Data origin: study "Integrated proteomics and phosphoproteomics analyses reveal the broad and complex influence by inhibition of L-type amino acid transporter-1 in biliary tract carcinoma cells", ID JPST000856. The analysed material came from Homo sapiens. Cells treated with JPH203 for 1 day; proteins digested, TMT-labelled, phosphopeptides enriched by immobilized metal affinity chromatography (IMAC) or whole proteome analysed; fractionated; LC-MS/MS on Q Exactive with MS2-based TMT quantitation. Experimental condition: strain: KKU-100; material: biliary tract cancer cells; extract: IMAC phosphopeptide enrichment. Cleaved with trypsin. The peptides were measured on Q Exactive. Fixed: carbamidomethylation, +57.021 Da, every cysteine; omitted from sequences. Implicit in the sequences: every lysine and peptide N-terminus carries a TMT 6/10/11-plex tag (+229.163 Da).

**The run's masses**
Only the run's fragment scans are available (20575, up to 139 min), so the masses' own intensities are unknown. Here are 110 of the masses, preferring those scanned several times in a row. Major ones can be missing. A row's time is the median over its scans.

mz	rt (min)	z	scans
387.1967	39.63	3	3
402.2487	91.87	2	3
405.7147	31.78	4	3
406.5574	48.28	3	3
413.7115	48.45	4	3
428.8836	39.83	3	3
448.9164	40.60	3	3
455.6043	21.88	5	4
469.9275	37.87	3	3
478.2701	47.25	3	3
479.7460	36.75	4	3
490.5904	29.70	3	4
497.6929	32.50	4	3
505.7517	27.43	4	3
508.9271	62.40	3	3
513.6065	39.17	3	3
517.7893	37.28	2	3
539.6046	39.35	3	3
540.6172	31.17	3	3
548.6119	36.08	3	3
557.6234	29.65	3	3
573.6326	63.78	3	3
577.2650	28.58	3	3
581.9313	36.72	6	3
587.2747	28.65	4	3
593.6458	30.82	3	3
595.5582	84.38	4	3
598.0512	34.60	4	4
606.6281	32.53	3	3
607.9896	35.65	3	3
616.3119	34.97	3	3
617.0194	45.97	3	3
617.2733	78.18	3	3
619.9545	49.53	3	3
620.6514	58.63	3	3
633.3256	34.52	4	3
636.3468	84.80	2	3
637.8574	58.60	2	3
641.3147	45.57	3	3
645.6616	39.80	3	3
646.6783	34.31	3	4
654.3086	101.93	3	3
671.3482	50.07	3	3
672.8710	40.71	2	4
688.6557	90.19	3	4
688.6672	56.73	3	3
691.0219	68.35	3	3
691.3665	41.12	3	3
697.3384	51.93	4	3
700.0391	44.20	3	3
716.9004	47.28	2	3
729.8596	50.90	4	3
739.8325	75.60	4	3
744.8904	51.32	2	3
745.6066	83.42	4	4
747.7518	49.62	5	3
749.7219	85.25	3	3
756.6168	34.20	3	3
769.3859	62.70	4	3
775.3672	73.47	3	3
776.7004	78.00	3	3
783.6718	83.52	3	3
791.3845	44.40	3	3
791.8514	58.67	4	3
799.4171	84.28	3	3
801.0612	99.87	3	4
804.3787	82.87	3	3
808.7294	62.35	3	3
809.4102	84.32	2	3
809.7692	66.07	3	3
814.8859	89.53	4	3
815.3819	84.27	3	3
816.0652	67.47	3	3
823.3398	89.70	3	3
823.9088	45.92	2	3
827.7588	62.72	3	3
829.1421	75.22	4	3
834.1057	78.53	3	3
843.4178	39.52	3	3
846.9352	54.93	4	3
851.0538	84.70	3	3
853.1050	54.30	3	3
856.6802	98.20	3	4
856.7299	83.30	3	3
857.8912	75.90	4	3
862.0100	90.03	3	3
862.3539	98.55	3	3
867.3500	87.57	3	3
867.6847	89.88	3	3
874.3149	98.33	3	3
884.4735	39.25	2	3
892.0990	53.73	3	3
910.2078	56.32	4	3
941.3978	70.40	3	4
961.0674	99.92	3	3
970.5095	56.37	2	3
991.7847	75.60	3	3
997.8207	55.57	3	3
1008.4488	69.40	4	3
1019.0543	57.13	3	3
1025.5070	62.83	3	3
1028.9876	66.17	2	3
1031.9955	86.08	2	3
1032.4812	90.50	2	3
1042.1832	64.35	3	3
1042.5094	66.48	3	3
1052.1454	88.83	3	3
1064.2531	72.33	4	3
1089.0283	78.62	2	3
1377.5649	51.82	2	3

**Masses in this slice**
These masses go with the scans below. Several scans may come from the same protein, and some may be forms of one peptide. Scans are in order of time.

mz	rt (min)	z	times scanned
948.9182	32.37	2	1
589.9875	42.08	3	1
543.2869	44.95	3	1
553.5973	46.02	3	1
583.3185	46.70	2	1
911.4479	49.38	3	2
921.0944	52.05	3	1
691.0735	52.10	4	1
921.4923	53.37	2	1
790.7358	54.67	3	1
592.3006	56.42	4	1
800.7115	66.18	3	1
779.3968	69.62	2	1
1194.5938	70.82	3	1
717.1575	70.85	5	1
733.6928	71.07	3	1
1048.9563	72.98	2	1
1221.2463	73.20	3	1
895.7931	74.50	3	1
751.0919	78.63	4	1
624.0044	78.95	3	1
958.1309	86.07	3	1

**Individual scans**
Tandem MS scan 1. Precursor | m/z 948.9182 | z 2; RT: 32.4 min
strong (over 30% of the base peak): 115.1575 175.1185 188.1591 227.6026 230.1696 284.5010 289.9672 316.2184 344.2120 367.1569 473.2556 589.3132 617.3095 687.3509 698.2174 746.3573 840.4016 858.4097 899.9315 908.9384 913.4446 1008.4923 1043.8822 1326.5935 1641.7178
Fragment annotation: 175.12 -> y1; 230.17 -> whole tag; 316.22 -> a1; 344.21 -> b1; 473.26 -> b2; 589.31 -> a4; 617.31 -> b4; 687.35 -> y6; 746.36 -> b5; 899.93 -> precursor-H3PO4^2; 913.44 -> y8; 1326.59 -> y13-H3PO4
Peptide matches:
  NEGSES[+79.9663]APEGQAQQR (confidence 0.98)

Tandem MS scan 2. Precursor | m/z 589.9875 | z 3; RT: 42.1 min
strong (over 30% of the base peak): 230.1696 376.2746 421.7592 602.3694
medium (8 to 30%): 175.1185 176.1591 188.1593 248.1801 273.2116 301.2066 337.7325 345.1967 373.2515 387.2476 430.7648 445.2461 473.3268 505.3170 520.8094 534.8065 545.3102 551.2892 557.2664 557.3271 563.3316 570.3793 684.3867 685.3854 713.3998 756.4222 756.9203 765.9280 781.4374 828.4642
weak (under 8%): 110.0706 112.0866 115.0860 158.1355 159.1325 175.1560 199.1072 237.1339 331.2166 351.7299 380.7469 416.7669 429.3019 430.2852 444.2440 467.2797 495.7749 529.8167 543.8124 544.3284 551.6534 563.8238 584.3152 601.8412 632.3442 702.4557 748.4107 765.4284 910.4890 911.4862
Fragment annotation: 230.17 -> whole tag; 345.20 -> b1; 351.73 -> b2^2; 376.27 -> y1; 387.25 -> b3^2; 421.76 -> b4-H3PO4^2; 505.32 -> y2; 534.81 -> b6-H3PO4^2; 557.33 -> precursor-H3PO4^3; 584.32 -> precursor-NH3^3; 602.37 -> y3; 702.46 -> b2; 713.40 -> y4-H2O; 828.46 -> y5
Peptide matches:
  DKAS[+79.9663]PEPEK (confidence 0.99)

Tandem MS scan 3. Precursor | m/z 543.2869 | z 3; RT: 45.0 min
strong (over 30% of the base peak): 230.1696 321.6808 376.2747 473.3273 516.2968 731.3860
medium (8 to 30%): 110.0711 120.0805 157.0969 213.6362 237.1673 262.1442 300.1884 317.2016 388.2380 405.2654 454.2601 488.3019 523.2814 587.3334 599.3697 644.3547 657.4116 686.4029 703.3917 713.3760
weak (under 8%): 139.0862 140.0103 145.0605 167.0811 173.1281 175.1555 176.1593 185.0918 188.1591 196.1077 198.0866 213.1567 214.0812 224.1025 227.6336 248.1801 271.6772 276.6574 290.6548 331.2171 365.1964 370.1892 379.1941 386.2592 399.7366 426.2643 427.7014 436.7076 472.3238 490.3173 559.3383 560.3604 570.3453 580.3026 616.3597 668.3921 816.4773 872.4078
Fragment annotation: 145.06 -> internal GS; 230.17 -> whole tag; 237.17 -> y2^2; 271.68 -> y3-H3PO4^2; 300.19 -> y4-H3PO4^2; 331.22 -> b1; 376.27 -> y1; 388.24 -> b2; 473.33 -> y2; 488.30 -> a3; 516.30 -> b3; 559.34 -> a4; 587.33 -> b4; 599.37 -> y4-H3PO4; 616.36 -> a5; 644.35 -> b5; 686.40 -> y5-H3PO4; 703.39 -> a6; 713.38 -> b6-H2O; 731.39 -> b6
Peptide matches:
  TGQAGSLSGS[+79.9663]PK (confidence 0.90)
  TGQAGSLS[+79.9663]GSPK (confidence 0.05)

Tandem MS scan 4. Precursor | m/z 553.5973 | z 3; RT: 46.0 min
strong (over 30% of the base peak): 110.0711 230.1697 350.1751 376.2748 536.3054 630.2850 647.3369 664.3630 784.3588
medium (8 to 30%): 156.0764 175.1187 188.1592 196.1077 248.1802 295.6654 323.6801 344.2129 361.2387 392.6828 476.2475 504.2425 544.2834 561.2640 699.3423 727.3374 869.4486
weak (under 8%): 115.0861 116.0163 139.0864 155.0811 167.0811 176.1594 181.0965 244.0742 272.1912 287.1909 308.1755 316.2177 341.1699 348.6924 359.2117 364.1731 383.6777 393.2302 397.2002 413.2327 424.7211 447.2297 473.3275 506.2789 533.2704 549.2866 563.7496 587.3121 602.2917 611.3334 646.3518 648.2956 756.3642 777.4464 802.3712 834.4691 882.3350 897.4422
Fragment annotation: 155.08 -> internal PG; 230.17 -> whole tag; 287.19 -> b1; 316.22 -> a2; 344.21 -> b2; 376.27 -> y1; 476.25 -> a3; 504.24 -> b3; 533.27 -> a4; 536.31 -> y2; 561.26 -> b4; 630.29 -> b5-H3PO4; 646.35 -> y3-H2O; 647.34 -> y3-NH3; 664.36 -> y3; 727.34 -> b6-H3PO4; 777.45 -> y4; 784.36 -> b7-H3PO4; 834.47 -> y5; 882.34 -> b7; 897.44 -> b8-H3PO4
Peptide matches:
  GGCGS[+79.9663]PGLQCK (confidence 0.99)

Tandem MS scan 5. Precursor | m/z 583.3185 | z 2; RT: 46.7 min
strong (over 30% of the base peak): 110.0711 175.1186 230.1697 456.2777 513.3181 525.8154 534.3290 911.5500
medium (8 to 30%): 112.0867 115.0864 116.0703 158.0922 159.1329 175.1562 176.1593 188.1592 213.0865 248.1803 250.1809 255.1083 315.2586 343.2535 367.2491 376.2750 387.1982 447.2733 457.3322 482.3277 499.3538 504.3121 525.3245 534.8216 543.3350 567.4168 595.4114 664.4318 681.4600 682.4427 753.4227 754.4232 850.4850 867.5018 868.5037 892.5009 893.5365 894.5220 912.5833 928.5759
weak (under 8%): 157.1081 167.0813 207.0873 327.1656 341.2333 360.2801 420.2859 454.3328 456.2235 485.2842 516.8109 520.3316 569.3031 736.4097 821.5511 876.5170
Fragment annotation: 112.09 -> immonium R-NH3; 157.11 -> y1-H2O; 158.09 -> y1-NH3; 175.12 -> y1; 230.17 -> whole tag; 315.26 -> a1; 341.23 -> b4-H3PO4^2; 343.25 -> b1; 387.20 -> y3; 447.27 -> b6-H3PO4^2; 456.22 -> y4-H3PO4; 482.33 -> b2-NH3; 499.35 -> b2; 534.33 -> precursor-H3PO4^2; 569.30 -> y5-H3PO4; 595.41 -> b3-NH3; 681.46 -> b4-H3PO4; 893.54 -> b6-H3PO4
Peptide matches:
  LRIS[+79.9663]PDR (confidence 0.99)

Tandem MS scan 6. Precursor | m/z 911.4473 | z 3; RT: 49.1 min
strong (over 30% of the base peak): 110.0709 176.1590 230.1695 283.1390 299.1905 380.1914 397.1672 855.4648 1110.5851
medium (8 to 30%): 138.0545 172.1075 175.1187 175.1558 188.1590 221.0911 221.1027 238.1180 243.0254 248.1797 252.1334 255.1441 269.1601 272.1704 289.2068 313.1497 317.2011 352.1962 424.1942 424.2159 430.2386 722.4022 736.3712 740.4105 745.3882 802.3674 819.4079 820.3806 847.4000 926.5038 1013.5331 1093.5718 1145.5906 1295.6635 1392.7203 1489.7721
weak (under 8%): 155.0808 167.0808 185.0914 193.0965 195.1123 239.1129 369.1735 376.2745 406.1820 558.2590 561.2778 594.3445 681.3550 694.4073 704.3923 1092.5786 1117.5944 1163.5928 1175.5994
Fragment annotation: 110.07 -> immonium H; 155.08 -> internal PG; 167.08 -> internal PS-H2O; 172.11 -> y3^2; 175.12 -> y1; 185.09 -> internal PS; 195.11 -> internal PP; 221.10 -> internal HT-H2O; 230.17 -> whole tag; 239.11 -> internal HT; 252.13 -> internal PPG; 255.14 -> y2-NH3; 272.17 -> y2; 283.14 -> internal GQP; 313.15 -> internal QPS; 369.17 -> a1; 380.19 -> internal GQPP; 397.17 -> b1; 424.19 -> internal QHTG; 424.22 -> internal PPTQ; 430.24 -> y4; 558.26 -> b8^2; 561.28 -> internal PPTQH; 594.34 -> b4-H3PO4; 722.40 -> b5-H3PO4; 745.39 -> y15^2; 802.37 -> b5-H2O; 820.38 -> b5; 855.46 -> y8; 926.50 -> y9; 1013.53 -> y10; 1092.58 -> y11-H2O; 1110.59 -> y11; 1145.59 -> b9-H3PO4; 1295.66 -> y13; 1392.72 -> y14; 1489.77 -> y15
Peptide matches:
  S[+79.9663]PPTQHTGQPPGQPSAPSQLSAPR (confidence 0.95)

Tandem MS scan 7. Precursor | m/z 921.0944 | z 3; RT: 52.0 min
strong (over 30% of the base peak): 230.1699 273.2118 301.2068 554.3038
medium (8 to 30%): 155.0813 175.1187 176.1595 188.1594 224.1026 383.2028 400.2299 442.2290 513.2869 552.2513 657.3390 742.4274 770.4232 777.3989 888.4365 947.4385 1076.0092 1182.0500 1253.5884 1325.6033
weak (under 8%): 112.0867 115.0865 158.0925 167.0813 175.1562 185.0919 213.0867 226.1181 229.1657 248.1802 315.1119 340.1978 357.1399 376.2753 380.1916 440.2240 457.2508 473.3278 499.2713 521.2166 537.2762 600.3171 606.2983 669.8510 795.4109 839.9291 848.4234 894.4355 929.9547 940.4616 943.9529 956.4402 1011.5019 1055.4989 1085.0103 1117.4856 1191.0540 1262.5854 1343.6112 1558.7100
Fragment annotation: 112.09 -> immonium R-NH3; 155.08 -> internal PG; 158.09 -> y1-NH3; 167.08 -> internal PS-H2O; 175.12 -> y1; 185.09 -> internal PS; 213.09 -> internal PD; 226.12 -> internal PGA; 230.17 -> whole tag; 273.21 -> a1; 301.21 -> b1; 315.11 -> internal PGC; 357.14 -> internal PDSG; 380.19 -> internal PGPGA; 383.20 -> y4-NH3; 400.23 -> y4; 440.22 -> y5-NH3; 457.25 -> y5; 513.29 -> b3; 537.28 -> y6-NH3; 554.30 -> y6; 600.32 -> b4; 657.34 -> b5; 669.85 -> b13^2; 742.43 -> a6; 770.42 -> b6; 777.40 -> y9-H3PO4; 888.44 -> precursor-H3PO4^3; 940.46 -> y10-H3PO4; 943.95 -> b18^2; 947.44 -> y21-H3PO4^2; 1011.50 -> y11-H3PO4; 1055.50 -> b21-H3PO4^2; 1076.01 -> y24-H3PO4^2; 1182.05 -> y26-H3PO4^2; 1325.60 -> y14-H3PO4
Peptide matches:
  APDSGLPSGGGGRPGCAYPGS[+79.9663]PGPGAR (confidence 0.99)

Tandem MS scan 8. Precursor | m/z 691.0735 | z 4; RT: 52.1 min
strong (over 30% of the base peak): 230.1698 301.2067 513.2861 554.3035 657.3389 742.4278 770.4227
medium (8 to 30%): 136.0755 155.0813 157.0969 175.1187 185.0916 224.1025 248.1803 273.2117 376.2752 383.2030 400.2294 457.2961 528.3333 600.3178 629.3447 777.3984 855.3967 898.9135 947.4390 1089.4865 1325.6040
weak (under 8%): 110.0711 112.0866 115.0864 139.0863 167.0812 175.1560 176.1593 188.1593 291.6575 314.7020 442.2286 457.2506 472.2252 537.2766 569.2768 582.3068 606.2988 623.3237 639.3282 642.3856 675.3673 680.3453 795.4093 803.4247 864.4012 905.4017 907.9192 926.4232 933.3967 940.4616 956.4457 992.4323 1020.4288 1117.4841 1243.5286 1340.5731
The same neutral mass as scan 7, at another charge and at about the same time. Recurring here: that scan's b3, b4, b5, b6, y1, y4, y5 and y6.
Fragment annotation: 112.09 -> immonium R-NH3; 136.08 -> immonium Y; 155.08 -> internal PG; 157.10 -> internal PS-CO; 167.08 -> internal PS-H2O; 175.12 -> y1; 185.09 -> internal PS; 230.17 -> whole tag; 273.21 -> a1; 301.21 -> b1; 383.20 -> y4-NH3; 400.23 -> y4; 457.25 -> y5; 513.29 -> b3; 537.28 -> y6-NH3; 554.30 -> y6; 582.31 -> b4-H2O; 600.32 -> b4; 623.32 -> y7-H3PO4; 629.34 -> a5; 639.33 -> b5-H2O; 657.34 -> b5; 680.35 -> y8-H3PO4; 742.43 -> a6; 770.42 -> b6; 777.40 -> y9-H3PO4; 855.40 -> y19-H3PO4^2; 898.91 -> y20-H3PO4^2; 940.46 -> y10-H3PO4; 947.44 -> y21-H3PO4^2; 1020.43 -> y10-H2O; 1325.60 -> y14-H3PO4
Peptide matches:
  APDSGLPSGGGGRPGCAYPGS[+79.9663]PGPGAR (confidence 0.99)

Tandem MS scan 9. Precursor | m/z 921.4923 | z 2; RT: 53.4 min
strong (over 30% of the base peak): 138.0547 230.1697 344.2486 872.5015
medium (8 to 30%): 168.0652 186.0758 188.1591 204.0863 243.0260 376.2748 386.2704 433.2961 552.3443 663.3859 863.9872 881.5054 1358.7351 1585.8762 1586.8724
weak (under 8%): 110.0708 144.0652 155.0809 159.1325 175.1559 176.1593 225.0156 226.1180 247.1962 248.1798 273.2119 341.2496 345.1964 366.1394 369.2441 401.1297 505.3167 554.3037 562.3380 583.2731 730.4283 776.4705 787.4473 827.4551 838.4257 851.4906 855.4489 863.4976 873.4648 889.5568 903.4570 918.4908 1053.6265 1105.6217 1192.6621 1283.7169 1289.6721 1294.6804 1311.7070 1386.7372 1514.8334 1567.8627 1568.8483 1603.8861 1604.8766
Fragment annotation: 230.17 -> whole tag; 376.27 -> y1; 386.27 -> b1; 433.30 -> y2; 552.34 -> b3-H3PO4; 562.34 -> y3; 663.39 -> y4; 776.47 -> y5; 855.45 -> b6-H3PO4; 872.50 -> precursor-H3PO4^2; 889.56 -> y6; 1105.62 -> y8; 1192.66 -> y9; 1311.71 -> b10-H3PO4; 1358.74 -> y11-H3PO4
Peptide matches:
  RPS[+79.9663]SSEIITEGK (confidence 0.95)

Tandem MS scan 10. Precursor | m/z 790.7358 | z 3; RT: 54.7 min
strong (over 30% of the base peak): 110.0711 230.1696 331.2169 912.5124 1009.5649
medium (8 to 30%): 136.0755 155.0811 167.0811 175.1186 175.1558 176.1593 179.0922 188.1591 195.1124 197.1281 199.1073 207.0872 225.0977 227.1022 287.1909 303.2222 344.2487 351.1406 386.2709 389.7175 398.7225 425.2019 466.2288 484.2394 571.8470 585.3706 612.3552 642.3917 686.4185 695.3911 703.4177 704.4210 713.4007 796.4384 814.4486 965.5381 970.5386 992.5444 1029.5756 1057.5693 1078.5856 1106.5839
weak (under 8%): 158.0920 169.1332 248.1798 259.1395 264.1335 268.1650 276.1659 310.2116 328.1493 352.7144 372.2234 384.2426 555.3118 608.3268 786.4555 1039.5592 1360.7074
Fragment annotation: 110.07 -> immonium H; 158.09 -> y1-NH3; 169.13 -> internal PV-CO; 175.12 -> y1; 195.11 -> internal PP; 197.13 -> internal PV; 199.11 -> internal TP; 207.09 -> internal SH-H2O; 225.10 -> internal SH; 227.10 -> internal PE; 230.17 -> whole tag; 259.14 -> y2-NH3; 276.17 -> y2; 303.22 -> a1; 310.21 -> internal PVL; 328.15 -> internal PET; 331.22 -> b1; 372.22 -> y3-NH3; 425.20 -> internal PPET; 484.24 -> internal PPSTT; 585.37 -> y5; 608.33 -> y11-H3PO4^2; 612.36 -> b4; 686.42 -> y6; 695.39 -> b5-H2O; 713.40 -> b5; 786.46 -> a6; 796.44 -> b6-H2O; 814.45 -> b6; 912.51 -> y8; 970.54 -> b8; 992.54 -> y9-NH3; 1009.56 -> y9; 1029.58 -> a9; 1039.56 -> b9-H2O; 1057.57 -> b9; 1078.59 -> y10-H3PO4; 1360.71 -> b12-H3PO4
Peptide matches:
  TPPSTTVGSHS[+79.9663]PPETPVLTR (confidence 0.99)

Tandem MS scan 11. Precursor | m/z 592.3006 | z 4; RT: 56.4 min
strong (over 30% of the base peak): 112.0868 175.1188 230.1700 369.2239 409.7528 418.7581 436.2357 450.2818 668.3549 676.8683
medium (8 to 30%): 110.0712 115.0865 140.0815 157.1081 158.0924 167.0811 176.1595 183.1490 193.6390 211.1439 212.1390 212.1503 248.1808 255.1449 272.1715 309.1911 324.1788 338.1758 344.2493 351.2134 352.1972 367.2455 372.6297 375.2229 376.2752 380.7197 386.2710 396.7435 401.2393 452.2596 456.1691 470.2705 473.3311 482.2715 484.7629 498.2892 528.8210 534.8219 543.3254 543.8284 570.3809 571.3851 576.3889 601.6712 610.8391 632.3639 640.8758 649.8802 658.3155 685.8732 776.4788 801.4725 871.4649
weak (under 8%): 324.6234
Fragment annotation: none
Peptide matches: not identified

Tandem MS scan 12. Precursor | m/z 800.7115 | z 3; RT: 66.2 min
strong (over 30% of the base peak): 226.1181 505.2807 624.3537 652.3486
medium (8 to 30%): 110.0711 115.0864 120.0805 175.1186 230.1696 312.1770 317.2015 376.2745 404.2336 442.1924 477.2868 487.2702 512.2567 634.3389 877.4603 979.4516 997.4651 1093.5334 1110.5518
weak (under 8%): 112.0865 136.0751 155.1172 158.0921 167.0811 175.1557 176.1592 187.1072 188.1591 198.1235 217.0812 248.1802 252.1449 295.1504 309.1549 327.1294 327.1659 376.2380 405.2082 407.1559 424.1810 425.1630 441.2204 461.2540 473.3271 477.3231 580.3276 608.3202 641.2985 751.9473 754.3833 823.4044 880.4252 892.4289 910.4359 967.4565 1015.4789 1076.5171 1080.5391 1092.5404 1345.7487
Fragment annotation: 110.07 -> immonium H; 112.09 -> immonium R-NH3; 120.08 -> immonium F; 158.09 -> y1-NH3; 175.12 -> y1; 198.12 -> internal PQ-CO; 217.08 -> internal TD; 226.12 -> internal PQ; 230.17 -> whole tag; 295.15 -> y2-NH3; 309.15 -> internal PQT-H2O; 312.18 -> y2; 317.20 -> b1; 327.17 -> internal PQT; 376.24 -> a2; 404.23 -> b2; 441.22 -> y3; 442.19 -> internal PQTD; 477.29 -> a3; 487.27 -> b3-H2O; 505.28 -> b3; 512.26 -> y4; 624.35 -> a4; 634.34 -> b4-H2O; 641.30 -> y5; 652.35 -> b4; 754.38 -> y6; 823.40 -> y7-H3PO4; 877.46 -> b6; 910.44 -> y8-H3PO4; 997.47 -> y9-H3PO4; 1076.52 -> b8-NH3; 1093.53 -> b8; 1110.55 -> y10-H3PO4
Peptide matches:
  SSTFPQTDVLSSS[+79.9663]LEAEHR (confidence 0.85)
  SSTFPQTDVLSS[+79.9663]SLEAEHR (confidence 0.10)

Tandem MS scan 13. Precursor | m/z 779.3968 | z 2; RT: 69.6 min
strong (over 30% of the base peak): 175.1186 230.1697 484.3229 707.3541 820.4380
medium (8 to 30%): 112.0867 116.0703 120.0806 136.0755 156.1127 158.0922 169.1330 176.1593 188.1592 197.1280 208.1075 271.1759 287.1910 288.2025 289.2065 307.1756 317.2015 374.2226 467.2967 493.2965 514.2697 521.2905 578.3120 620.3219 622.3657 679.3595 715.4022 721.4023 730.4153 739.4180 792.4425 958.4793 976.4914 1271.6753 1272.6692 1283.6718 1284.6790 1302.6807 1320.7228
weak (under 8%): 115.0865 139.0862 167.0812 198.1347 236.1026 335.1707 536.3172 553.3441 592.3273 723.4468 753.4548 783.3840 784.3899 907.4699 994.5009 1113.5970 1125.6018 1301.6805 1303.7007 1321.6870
Fragment annotation: 112.09 -> immonium R-NH3; 120.08 -> immonium F; 158.09 -> y1-NH3; 169.13 -> internal PV-CO; 175.12 -> y1; 197.13 -> internal PV; 230.17 -> whole tag; 271.18 -> y2-NH3; 288.20 -> y2; 289.21 -> a1; 317.20 -> b1; 374.22 -> b2; 467.30 -> y4-NH3; 484.32 -> y4; 493.30 -> a3; 521.29 -> b3; 553.34 -> y5-H3PO4; 578.31 -> b4; 679.36 -> a5; 707.35 -> b5; 753.45 -> y7-H3PO4; 792.44 -> a6; 820.44 -> b6; 907.47 -> b7; 976.49 -> b8-H3PO4
Peptide matches:
  SGFGEISS[+79.9663]PVIR (confidence 0.99)

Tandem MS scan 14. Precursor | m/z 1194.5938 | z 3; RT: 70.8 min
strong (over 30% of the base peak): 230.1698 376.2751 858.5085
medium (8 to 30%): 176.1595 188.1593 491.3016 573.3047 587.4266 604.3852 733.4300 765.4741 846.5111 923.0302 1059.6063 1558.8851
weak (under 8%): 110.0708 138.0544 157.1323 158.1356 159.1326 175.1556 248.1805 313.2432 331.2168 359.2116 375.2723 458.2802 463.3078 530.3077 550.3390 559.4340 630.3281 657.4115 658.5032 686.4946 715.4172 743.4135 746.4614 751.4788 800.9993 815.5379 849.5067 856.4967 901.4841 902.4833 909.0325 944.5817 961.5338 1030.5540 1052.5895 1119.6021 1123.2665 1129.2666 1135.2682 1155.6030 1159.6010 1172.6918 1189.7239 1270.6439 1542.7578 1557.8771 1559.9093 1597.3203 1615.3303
Fragment annotation: 230.17 -> whole tag; 376.28 -> y1; 491.30 -> y2; 530.31 -> b5^2; 559.43 -> a1; 587.43 -> b1; 604.39 -> y3; 657.41 -> internal DLKA; 658.50 -> a2; 686.49 -> b2; 715.42 -> y4-H2O; 733.43 -> y4; 765.47 -> b7^2; 801.00 -> b8^2; 815.54 -> b3; 846.51 -> y5; 849.51 -> b9-H2O^2; 858.51 -> b9^2; 923.03 -> b10^2; 944.58 -> b4; 961.53 -> y6; 1030.55 -> y7-H3PO4; 1059.61 -> b5; 1159.60 -> y8-H3PO4; 1172.69 -> b6
Peptide matches:
  KVEEDLKADEPSS[+79.9663]EES[+79.9663]DLEIDK (confidence 0.50)
  KVEEDLKADEPS[+79.9663]SEES[+79.9663]DLEIDK (confidence 0.45)

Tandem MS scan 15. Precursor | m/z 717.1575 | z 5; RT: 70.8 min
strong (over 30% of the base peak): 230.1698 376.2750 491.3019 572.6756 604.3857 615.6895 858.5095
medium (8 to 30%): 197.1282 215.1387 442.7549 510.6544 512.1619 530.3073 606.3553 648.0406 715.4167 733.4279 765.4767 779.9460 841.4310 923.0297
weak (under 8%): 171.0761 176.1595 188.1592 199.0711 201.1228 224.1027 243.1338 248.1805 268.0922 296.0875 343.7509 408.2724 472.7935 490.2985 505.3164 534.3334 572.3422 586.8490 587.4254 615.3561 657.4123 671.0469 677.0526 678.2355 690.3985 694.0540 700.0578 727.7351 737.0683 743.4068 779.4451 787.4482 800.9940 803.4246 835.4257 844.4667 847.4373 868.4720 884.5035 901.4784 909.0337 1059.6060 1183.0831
Fragment annotation: 215.14 -> internal LE-CO; 230.17 -> whole tag; 243.13 -> internal LE; 343.75 -> b2^2; 376.28 -> y1; 408.27 -> b3^2; 472.79 -> b4^2; 491.30 -> y2; 510.65 -> b7^3; 530.31 -> b5^2; 534.33 -> b8^3; 572.68 -> b9^3; 586.85 -> b6^2; 587.43 -> b1; 604.39 -> y3; 615.69 -> b10^3; 648.04 -> b11^3; 657.41 -> internal DLKA; 677.05 -> b12^3; 715.42 -> y4-H2O; 733.43 -> y4; 765.48 -> b7^2; 800.99 -> b8^2; 858.51 -> b9^2; 923.03 -> b10^2; 1059.61 -> b5
Peptide matches:
  KVEEDLKADEPSS[+79.9663]EES[+79.9663]DLEIDK (confidence 0.45)
  KVEEDLKADEPS[+79.9663]SEES[+79.9663]DLEIDK (confidence 0.35)
  KVEEDLKADEPS[+79.9663]S[+79.9663]EESDLEIDK (confidence 0.15)

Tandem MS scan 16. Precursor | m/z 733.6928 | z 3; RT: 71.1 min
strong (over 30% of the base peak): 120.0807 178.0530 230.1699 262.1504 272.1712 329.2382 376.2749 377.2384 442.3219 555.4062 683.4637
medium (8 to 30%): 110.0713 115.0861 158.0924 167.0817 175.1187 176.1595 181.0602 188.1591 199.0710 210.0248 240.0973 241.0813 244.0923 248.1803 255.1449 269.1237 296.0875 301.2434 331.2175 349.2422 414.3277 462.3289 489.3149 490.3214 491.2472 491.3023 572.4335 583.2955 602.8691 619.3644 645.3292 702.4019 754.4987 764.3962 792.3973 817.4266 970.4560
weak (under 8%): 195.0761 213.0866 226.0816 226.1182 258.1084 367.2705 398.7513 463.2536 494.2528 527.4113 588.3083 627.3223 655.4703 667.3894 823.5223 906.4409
Fragment annotation: 120.08 -> immonium F; 158.09 -> y1-NH3; 175.12 -> y1; 230.17 -> whole tag; 244.09 -> internal QD; 255.14 -> y2-NH3; 272.17 -> y2; 301.24 -> a1; 329.24 -> b1; 414.33 -> a2; 442.32 -> b2; 527.41 -> a3; 555.41 -> b3; 588.31 -> y5; 627.32 -> y6-H2O; 645.33 -> y6; 655.47 -> a4; 683.46 -> b4; 754.50 -> b5; 792.40 -> y7; 823.52 -> b6-H3PO4; 906.44 -> y8
Peptide matches:
  VLLQAS[+79.9663]QDENFGNTTPR (confidence 0.99)

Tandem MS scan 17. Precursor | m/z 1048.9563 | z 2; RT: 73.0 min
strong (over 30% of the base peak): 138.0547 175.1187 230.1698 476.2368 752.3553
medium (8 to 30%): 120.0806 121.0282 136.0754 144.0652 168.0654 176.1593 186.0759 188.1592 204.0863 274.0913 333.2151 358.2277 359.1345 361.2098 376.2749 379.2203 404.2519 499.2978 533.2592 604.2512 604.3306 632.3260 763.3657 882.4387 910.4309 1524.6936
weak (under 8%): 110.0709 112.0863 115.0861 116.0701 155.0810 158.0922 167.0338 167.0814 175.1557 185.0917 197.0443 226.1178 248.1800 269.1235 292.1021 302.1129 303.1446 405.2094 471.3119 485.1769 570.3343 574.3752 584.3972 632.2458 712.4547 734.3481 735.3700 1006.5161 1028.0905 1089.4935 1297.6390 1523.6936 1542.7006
Fragment annotation: 112.09 -> immonium R-NH3; 120.08 -> immonium F; 136.08 -> immonium Y; 158.09 -> y1-NH3; 175.12 -> y1; 230.17 -> whole tag; 269.12 -> internal PGN; 333.22 -> a1; 361.21 -> b1; 405.21 -> y3; 476.24 -> b2; 533.26 -> b3; 604.33 -> a4; 632.33 -> b4; 734.35 -> y6-H2O; 735.37 -> a5; 752.36 -> y6; 763.37 -> b5; 882.44 -> a6; 910.43 -> b6; 1089.49 -> y10-H3PO4; 1523.69 -> y14-H3PO4
Peptide matches:
  MN[+0.9840]GVMFPGNS[+79.9663]PSYTER (confidence 0.90)

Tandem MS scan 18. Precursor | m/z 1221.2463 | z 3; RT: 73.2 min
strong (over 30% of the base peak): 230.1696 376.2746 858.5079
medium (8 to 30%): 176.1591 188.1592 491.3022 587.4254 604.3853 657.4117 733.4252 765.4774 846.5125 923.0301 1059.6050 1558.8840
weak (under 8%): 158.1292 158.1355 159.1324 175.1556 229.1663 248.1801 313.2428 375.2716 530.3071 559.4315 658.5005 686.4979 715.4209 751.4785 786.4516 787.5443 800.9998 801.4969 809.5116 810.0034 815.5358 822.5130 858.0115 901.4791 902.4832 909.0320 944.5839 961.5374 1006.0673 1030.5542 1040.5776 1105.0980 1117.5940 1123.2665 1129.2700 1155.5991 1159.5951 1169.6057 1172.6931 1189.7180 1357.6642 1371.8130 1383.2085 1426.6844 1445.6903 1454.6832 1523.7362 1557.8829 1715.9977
Fragment annotation: 230.17 -> whole tag; 376.27 -> y1; 491.30 -> y2; 530.31 -> b5^2; 559.43 -> a1; 587.43 -> b1; 604.39 -> y3; 657.41 -> internal DLKA; 658.50 -> a2; 686.50 -> b2; 715.42 -> y4-H2O; 733.43 -> y4; 765.48 -> b7^2; 787.54 -> a3; 801.00 -> b8^2; 801.50 -> b8^2 M+1; 815.54 -> b3; 846.51 -> y5; 858.51 -> b9^2; 923.03 -> b10^2; 944.58 -> b4; 961.54 -> y6; 1006.07 -> b12-H3PO4^2; 1030.55 -> y7-H3PO4; 1059.61 -> b5; 1159.60 -> y8-H3PO4; 1172.69 -> b6; 1716.00 -> b9
Peptide matches:
  KVEEDLKADEPS[+79.9663]S[+79.9663]EES[+79.9663]DLEIDK (confidence 0.95)

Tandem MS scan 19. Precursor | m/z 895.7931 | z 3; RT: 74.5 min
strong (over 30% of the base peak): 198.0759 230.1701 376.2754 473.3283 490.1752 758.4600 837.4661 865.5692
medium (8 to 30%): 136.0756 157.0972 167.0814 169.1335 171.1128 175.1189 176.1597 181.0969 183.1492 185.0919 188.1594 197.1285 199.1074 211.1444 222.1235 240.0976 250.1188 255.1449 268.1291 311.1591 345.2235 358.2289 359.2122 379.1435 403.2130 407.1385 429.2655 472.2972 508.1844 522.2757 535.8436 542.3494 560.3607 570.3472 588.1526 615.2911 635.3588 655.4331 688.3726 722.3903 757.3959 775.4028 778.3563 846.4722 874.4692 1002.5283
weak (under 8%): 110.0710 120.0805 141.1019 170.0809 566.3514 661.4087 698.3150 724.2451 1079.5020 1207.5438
Fragment annotation: 230.17 -> whole tag; 359.21 -> b1; 376.28 -> y1; 472.30 -> b2; 473.33 -> y2; 542.35 -> y3-H3PO4; 655.43 -> y4-H3PO4; 688.37 -> b4; 757.40 -> b5-H2O; 775.40 -> b5; 846.47 -> a6; 865.57 -> y6-H3PO4; 874.47 -> b6; 1002.53 -> b7
Peptide matches:
  ELSESVQQQST[+79.9663]PVPLIS[+79.9663]PK (confidence 0.75)
  ELSESVQQQS[+79.9663]TPVPLIS[+79.9663]PK (confidence 0.20)

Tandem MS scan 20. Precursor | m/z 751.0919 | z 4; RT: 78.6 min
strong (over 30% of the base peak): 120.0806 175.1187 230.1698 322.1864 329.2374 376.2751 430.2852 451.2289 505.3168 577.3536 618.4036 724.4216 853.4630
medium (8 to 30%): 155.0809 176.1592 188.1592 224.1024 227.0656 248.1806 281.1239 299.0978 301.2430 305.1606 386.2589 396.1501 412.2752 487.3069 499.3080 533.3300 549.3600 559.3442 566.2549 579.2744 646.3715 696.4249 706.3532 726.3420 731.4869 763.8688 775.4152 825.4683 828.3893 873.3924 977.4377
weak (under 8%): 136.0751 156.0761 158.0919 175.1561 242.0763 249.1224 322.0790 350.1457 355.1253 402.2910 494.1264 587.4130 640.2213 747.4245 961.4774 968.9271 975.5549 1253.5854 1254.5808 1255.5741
Fragment annotation: 120.08 -> immonium F; 155.08 -> internal PG; 158.09 -> y1-NH3; 175.12 -> y1; 230.17 -> whole tag; 249.12 -> internal TF; 301.24 -> a1; 305.16 -> y2-NH3; 322.08 -> internal PGS[+79.9663]; 322.19 -> y2; 329.24 -> b1; 402.29 -> a2; 412.28 -> b2-H2O; 430.29 -> b2; 451.23 -> y3; 487.31 -> internal KE; 494.13 -> internal PGS[+79.9663]GD; 549.36 -> a3; 559.34 -> b3-H2O; 566.25 -> y4; 577.35 -> b3; 696.42 -> a4; 706.35 -> y10^2; 724.42 -> b4; 763.87 -> y11^2; 825.47 -> a5; 828.39 -> y12^2; 853.46 -> b5; 977.44 -> y16-H3PO4^2
Peptide matches:
  VTFFEPGS[+79.9663]GDEN[+0.9840]GTSNKEDEFR (confidence 0.90)

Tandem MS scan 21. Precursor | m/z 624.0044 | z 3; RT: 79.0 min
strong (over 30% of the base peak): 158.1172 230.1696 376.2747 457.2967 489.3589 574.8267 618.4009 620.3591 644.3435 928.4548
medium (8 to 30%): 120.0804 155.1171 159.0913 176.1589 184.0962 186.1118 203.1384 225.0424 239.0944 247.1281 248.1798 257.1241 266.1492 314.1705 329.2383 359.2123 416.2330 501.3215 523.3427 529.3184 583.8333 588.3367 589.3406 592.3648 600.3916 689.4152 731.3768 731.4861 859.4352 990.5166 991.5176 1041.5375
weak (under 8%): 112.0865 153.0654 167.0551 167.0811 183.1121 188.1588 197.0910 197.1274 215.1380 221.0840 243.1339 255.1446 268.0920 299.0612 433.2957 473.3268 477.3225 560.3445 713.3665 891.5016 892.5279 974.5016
Fragment annotation: 215.14 -> internal IE-CO; 230.17 -> whole tag; 243.13 -> internal IE; 359.21 -> b1; 376.27 -> y1; 416.23 -> b2; 457.30 -> y6-H3PO4^2; 489.36 -> y2; 501.32 -> a3; 529.32 -> b3; 600.39 -> y3-H2O; 618.40 -> y3; 644.34 -> b4; 713.37 -> b5-H2O; 731.38 -> b5; 731.49 -> y4; 859.44 -> b6; 928.45 -> b7-H3PO4; 1041.54 -> b8-H3PO4
Peptide matches:
  EGIDSQS[+79.9663]LIELK (confidence 0.99)

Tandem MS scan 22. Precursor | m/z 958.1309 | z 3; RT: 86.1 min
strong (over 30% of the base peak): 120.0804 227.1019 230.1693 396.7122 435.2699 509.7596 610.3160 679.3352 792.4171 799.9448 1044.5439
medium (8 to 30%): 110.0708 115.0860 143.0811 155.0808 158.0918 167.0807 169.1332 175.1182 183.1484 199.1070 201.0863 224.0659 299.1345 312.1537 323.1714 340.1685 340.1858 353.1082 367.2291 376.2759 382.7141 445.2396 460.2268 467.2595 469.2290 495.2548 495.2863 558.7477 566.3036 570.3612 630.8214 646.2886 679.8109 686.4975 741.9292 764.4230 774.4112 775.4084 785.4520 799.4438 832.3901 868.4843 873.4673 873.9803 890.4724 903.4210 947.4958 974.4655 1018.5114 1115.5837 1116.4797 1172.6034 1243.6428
Fragment annotation: 110.07 -> immonium H; 115.09 -> internal AA-CO; 120.08 -> immonium F; 143.08 -> internal AA; 155.08 -> internal PG; 158.09 -> y1-NH3; 175.12 -> y1; 199.11 -> internal PE-CO; 201.09 -> internal EA; 227.10 -> internal PE; 230.17 -> whole tag; 299.13 -> internal PGSG; 312.15 -> internal PVD; 340.17 -> b4-H3PO4^2; 340.19 -> internal LPE; 367.23 -> b1; 396.71 -> b5-H3PO4^2; 435.27 -> y3; 445.24 -> b6-H3PO4^2; 469.23 -> internal PELE; 495.25 -> internal PGSGPV; 495.29 -> b2; 509.76 -> b7-H3PO4^2; 558.75 -> b7^2; 566.30 -> b8-H3PO4^2; 610.32 -> b3; 630.82 -> b9-H3PO4^2; 679.34 -> b4-H3PO4; 679.81 -> b9^2; 792.42 -> b5-H3PO4; 890.47 -> y8; 947.50 -> y9; 1018.51 -> b7-H3PO4; 1044.54 -> y10; 1115.58 -> y11; 1116.48 -> b7; 1172.60 -> y12; 1243.64 -> y13
Peptide matches:
  HQN[+0.9840]S[+79.9663]LPELEAAEAGAPGSGPVDLFR (confidence 0.90)

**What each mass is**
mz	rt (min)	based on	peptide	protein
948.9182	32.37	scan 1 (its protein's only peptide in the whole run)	NEGSES[+79.9663]APEGQAQQR	YBX1 (rests on one peptide)
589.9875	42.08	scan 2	DKAS[+79.9663]PEPEK	ZMYND8
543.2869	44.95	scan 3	TGQAGSLSGS[+79.9663]PK (site uncertain)	ZMYND8
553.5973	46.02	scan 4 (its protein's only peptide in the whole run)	GGCGS[+79.9663]PGLQCK	PRAG1 (rests on one peptide)
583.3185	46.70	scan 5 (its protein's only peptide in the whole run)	LRIS[+79.9663]PDR	MIF (rests on one peptide)
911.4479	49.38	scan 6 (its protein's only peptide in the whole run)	S[+79.9663]PPTQHTGQPPGQPSAPSQLSAPR	ARHGAP17 (rests on one peptide)
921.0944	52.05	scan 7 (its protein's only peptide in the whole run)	APDSGLPSGGGGRPGCAYPGS[+79.9663]PGPGAR	FBXO46 (rests on one peptide)
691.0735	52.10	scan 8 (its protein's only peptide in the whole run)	APDSGLPSGGGGRPGCAYPGS[+79.9663]PGPGAR	FBXO46 (rests on one peptide)
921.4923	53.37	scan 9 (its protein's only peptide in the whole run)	RPS[+79.9663]SSEIITEGK	SENP7 (rests on one peptide)
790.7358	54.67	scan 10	TPPSTTVGSHS[+79.9663]PPETPVLTR	ZMYND8
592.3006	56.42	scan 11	not assigned	-
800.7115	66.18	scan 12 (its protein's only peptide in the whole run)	SSTFPQTDVLSSS[+79.9663]LEAEHR (site uncertain)	GPBP1 (rests on one peptide)
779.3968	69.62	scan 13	SGFGEISS[+79.9663]PVIR	NUP107
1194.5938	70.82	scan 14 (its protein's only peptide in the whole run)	KVEEDLKADEPSS[+79.9663]EES[+79.9663]DLEIDK (site uncertain)	ST13 (or a close relative) (rests on one peptide)
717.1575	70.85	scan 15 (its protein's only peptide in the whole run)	KVEEDLKADEPSS[+79.9663]EES[+79.9663]DLEIDK (site uncertain)	ST13 (or a close relative) (rests on one peptide)
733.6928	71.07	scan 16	VLLQAS[+79.9663]QDENFGNTTPR	NUP107
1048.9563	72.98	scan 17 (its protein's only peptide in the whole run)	MN[+0.9840]GVMFPGNS[+79.9663]PSYTER	PPP4R2 (rests on one peptide)
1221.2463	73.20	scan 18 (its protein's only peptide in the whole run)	KVEEDLKADEPS[+79.9663]S[+79.9663]EES[+79.9663]DLEIDK	ST13 (or a close relative) (rests on one peptide)
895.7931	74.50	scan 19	ELSESVQQQST[+79.9663]PVPLIS[+79.9663]PK (site uncertain)	ZMYND8
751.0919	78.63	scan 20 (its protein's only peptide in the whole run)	VTFFEPGS[+79.9663]GDEN[+0.9840]GTSNKEDEFR	STAU1 (rests on one peptide)
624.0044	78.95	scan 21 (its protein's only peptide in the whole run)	EGIDSQS[+79.9663]LIELK	CEP120 (rests on one peptide)
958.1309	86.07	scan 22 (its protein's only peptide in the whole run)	HQN[+0.9840]S[+79.9663]LPELEAAEAGAPGSGPVDLFR	LENG1 (rests on one peptide)

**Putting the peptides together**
- Scans 2, 3, 10 and 19: 4 peptides of MYND-type zinc finger-containing chromatin reader ZMYND8 (ZMYND8, Q9ULU4). These scans cover residues 481-492, 531-549, 665-673 and 746-765 of its 1186 residues.
- Scans 13 and 16: 2 peptides of Nuclear pore complex protein Nup107 (NUP107, P57740). These scans cover residues 4-15 and 32-48 of its 925 residues.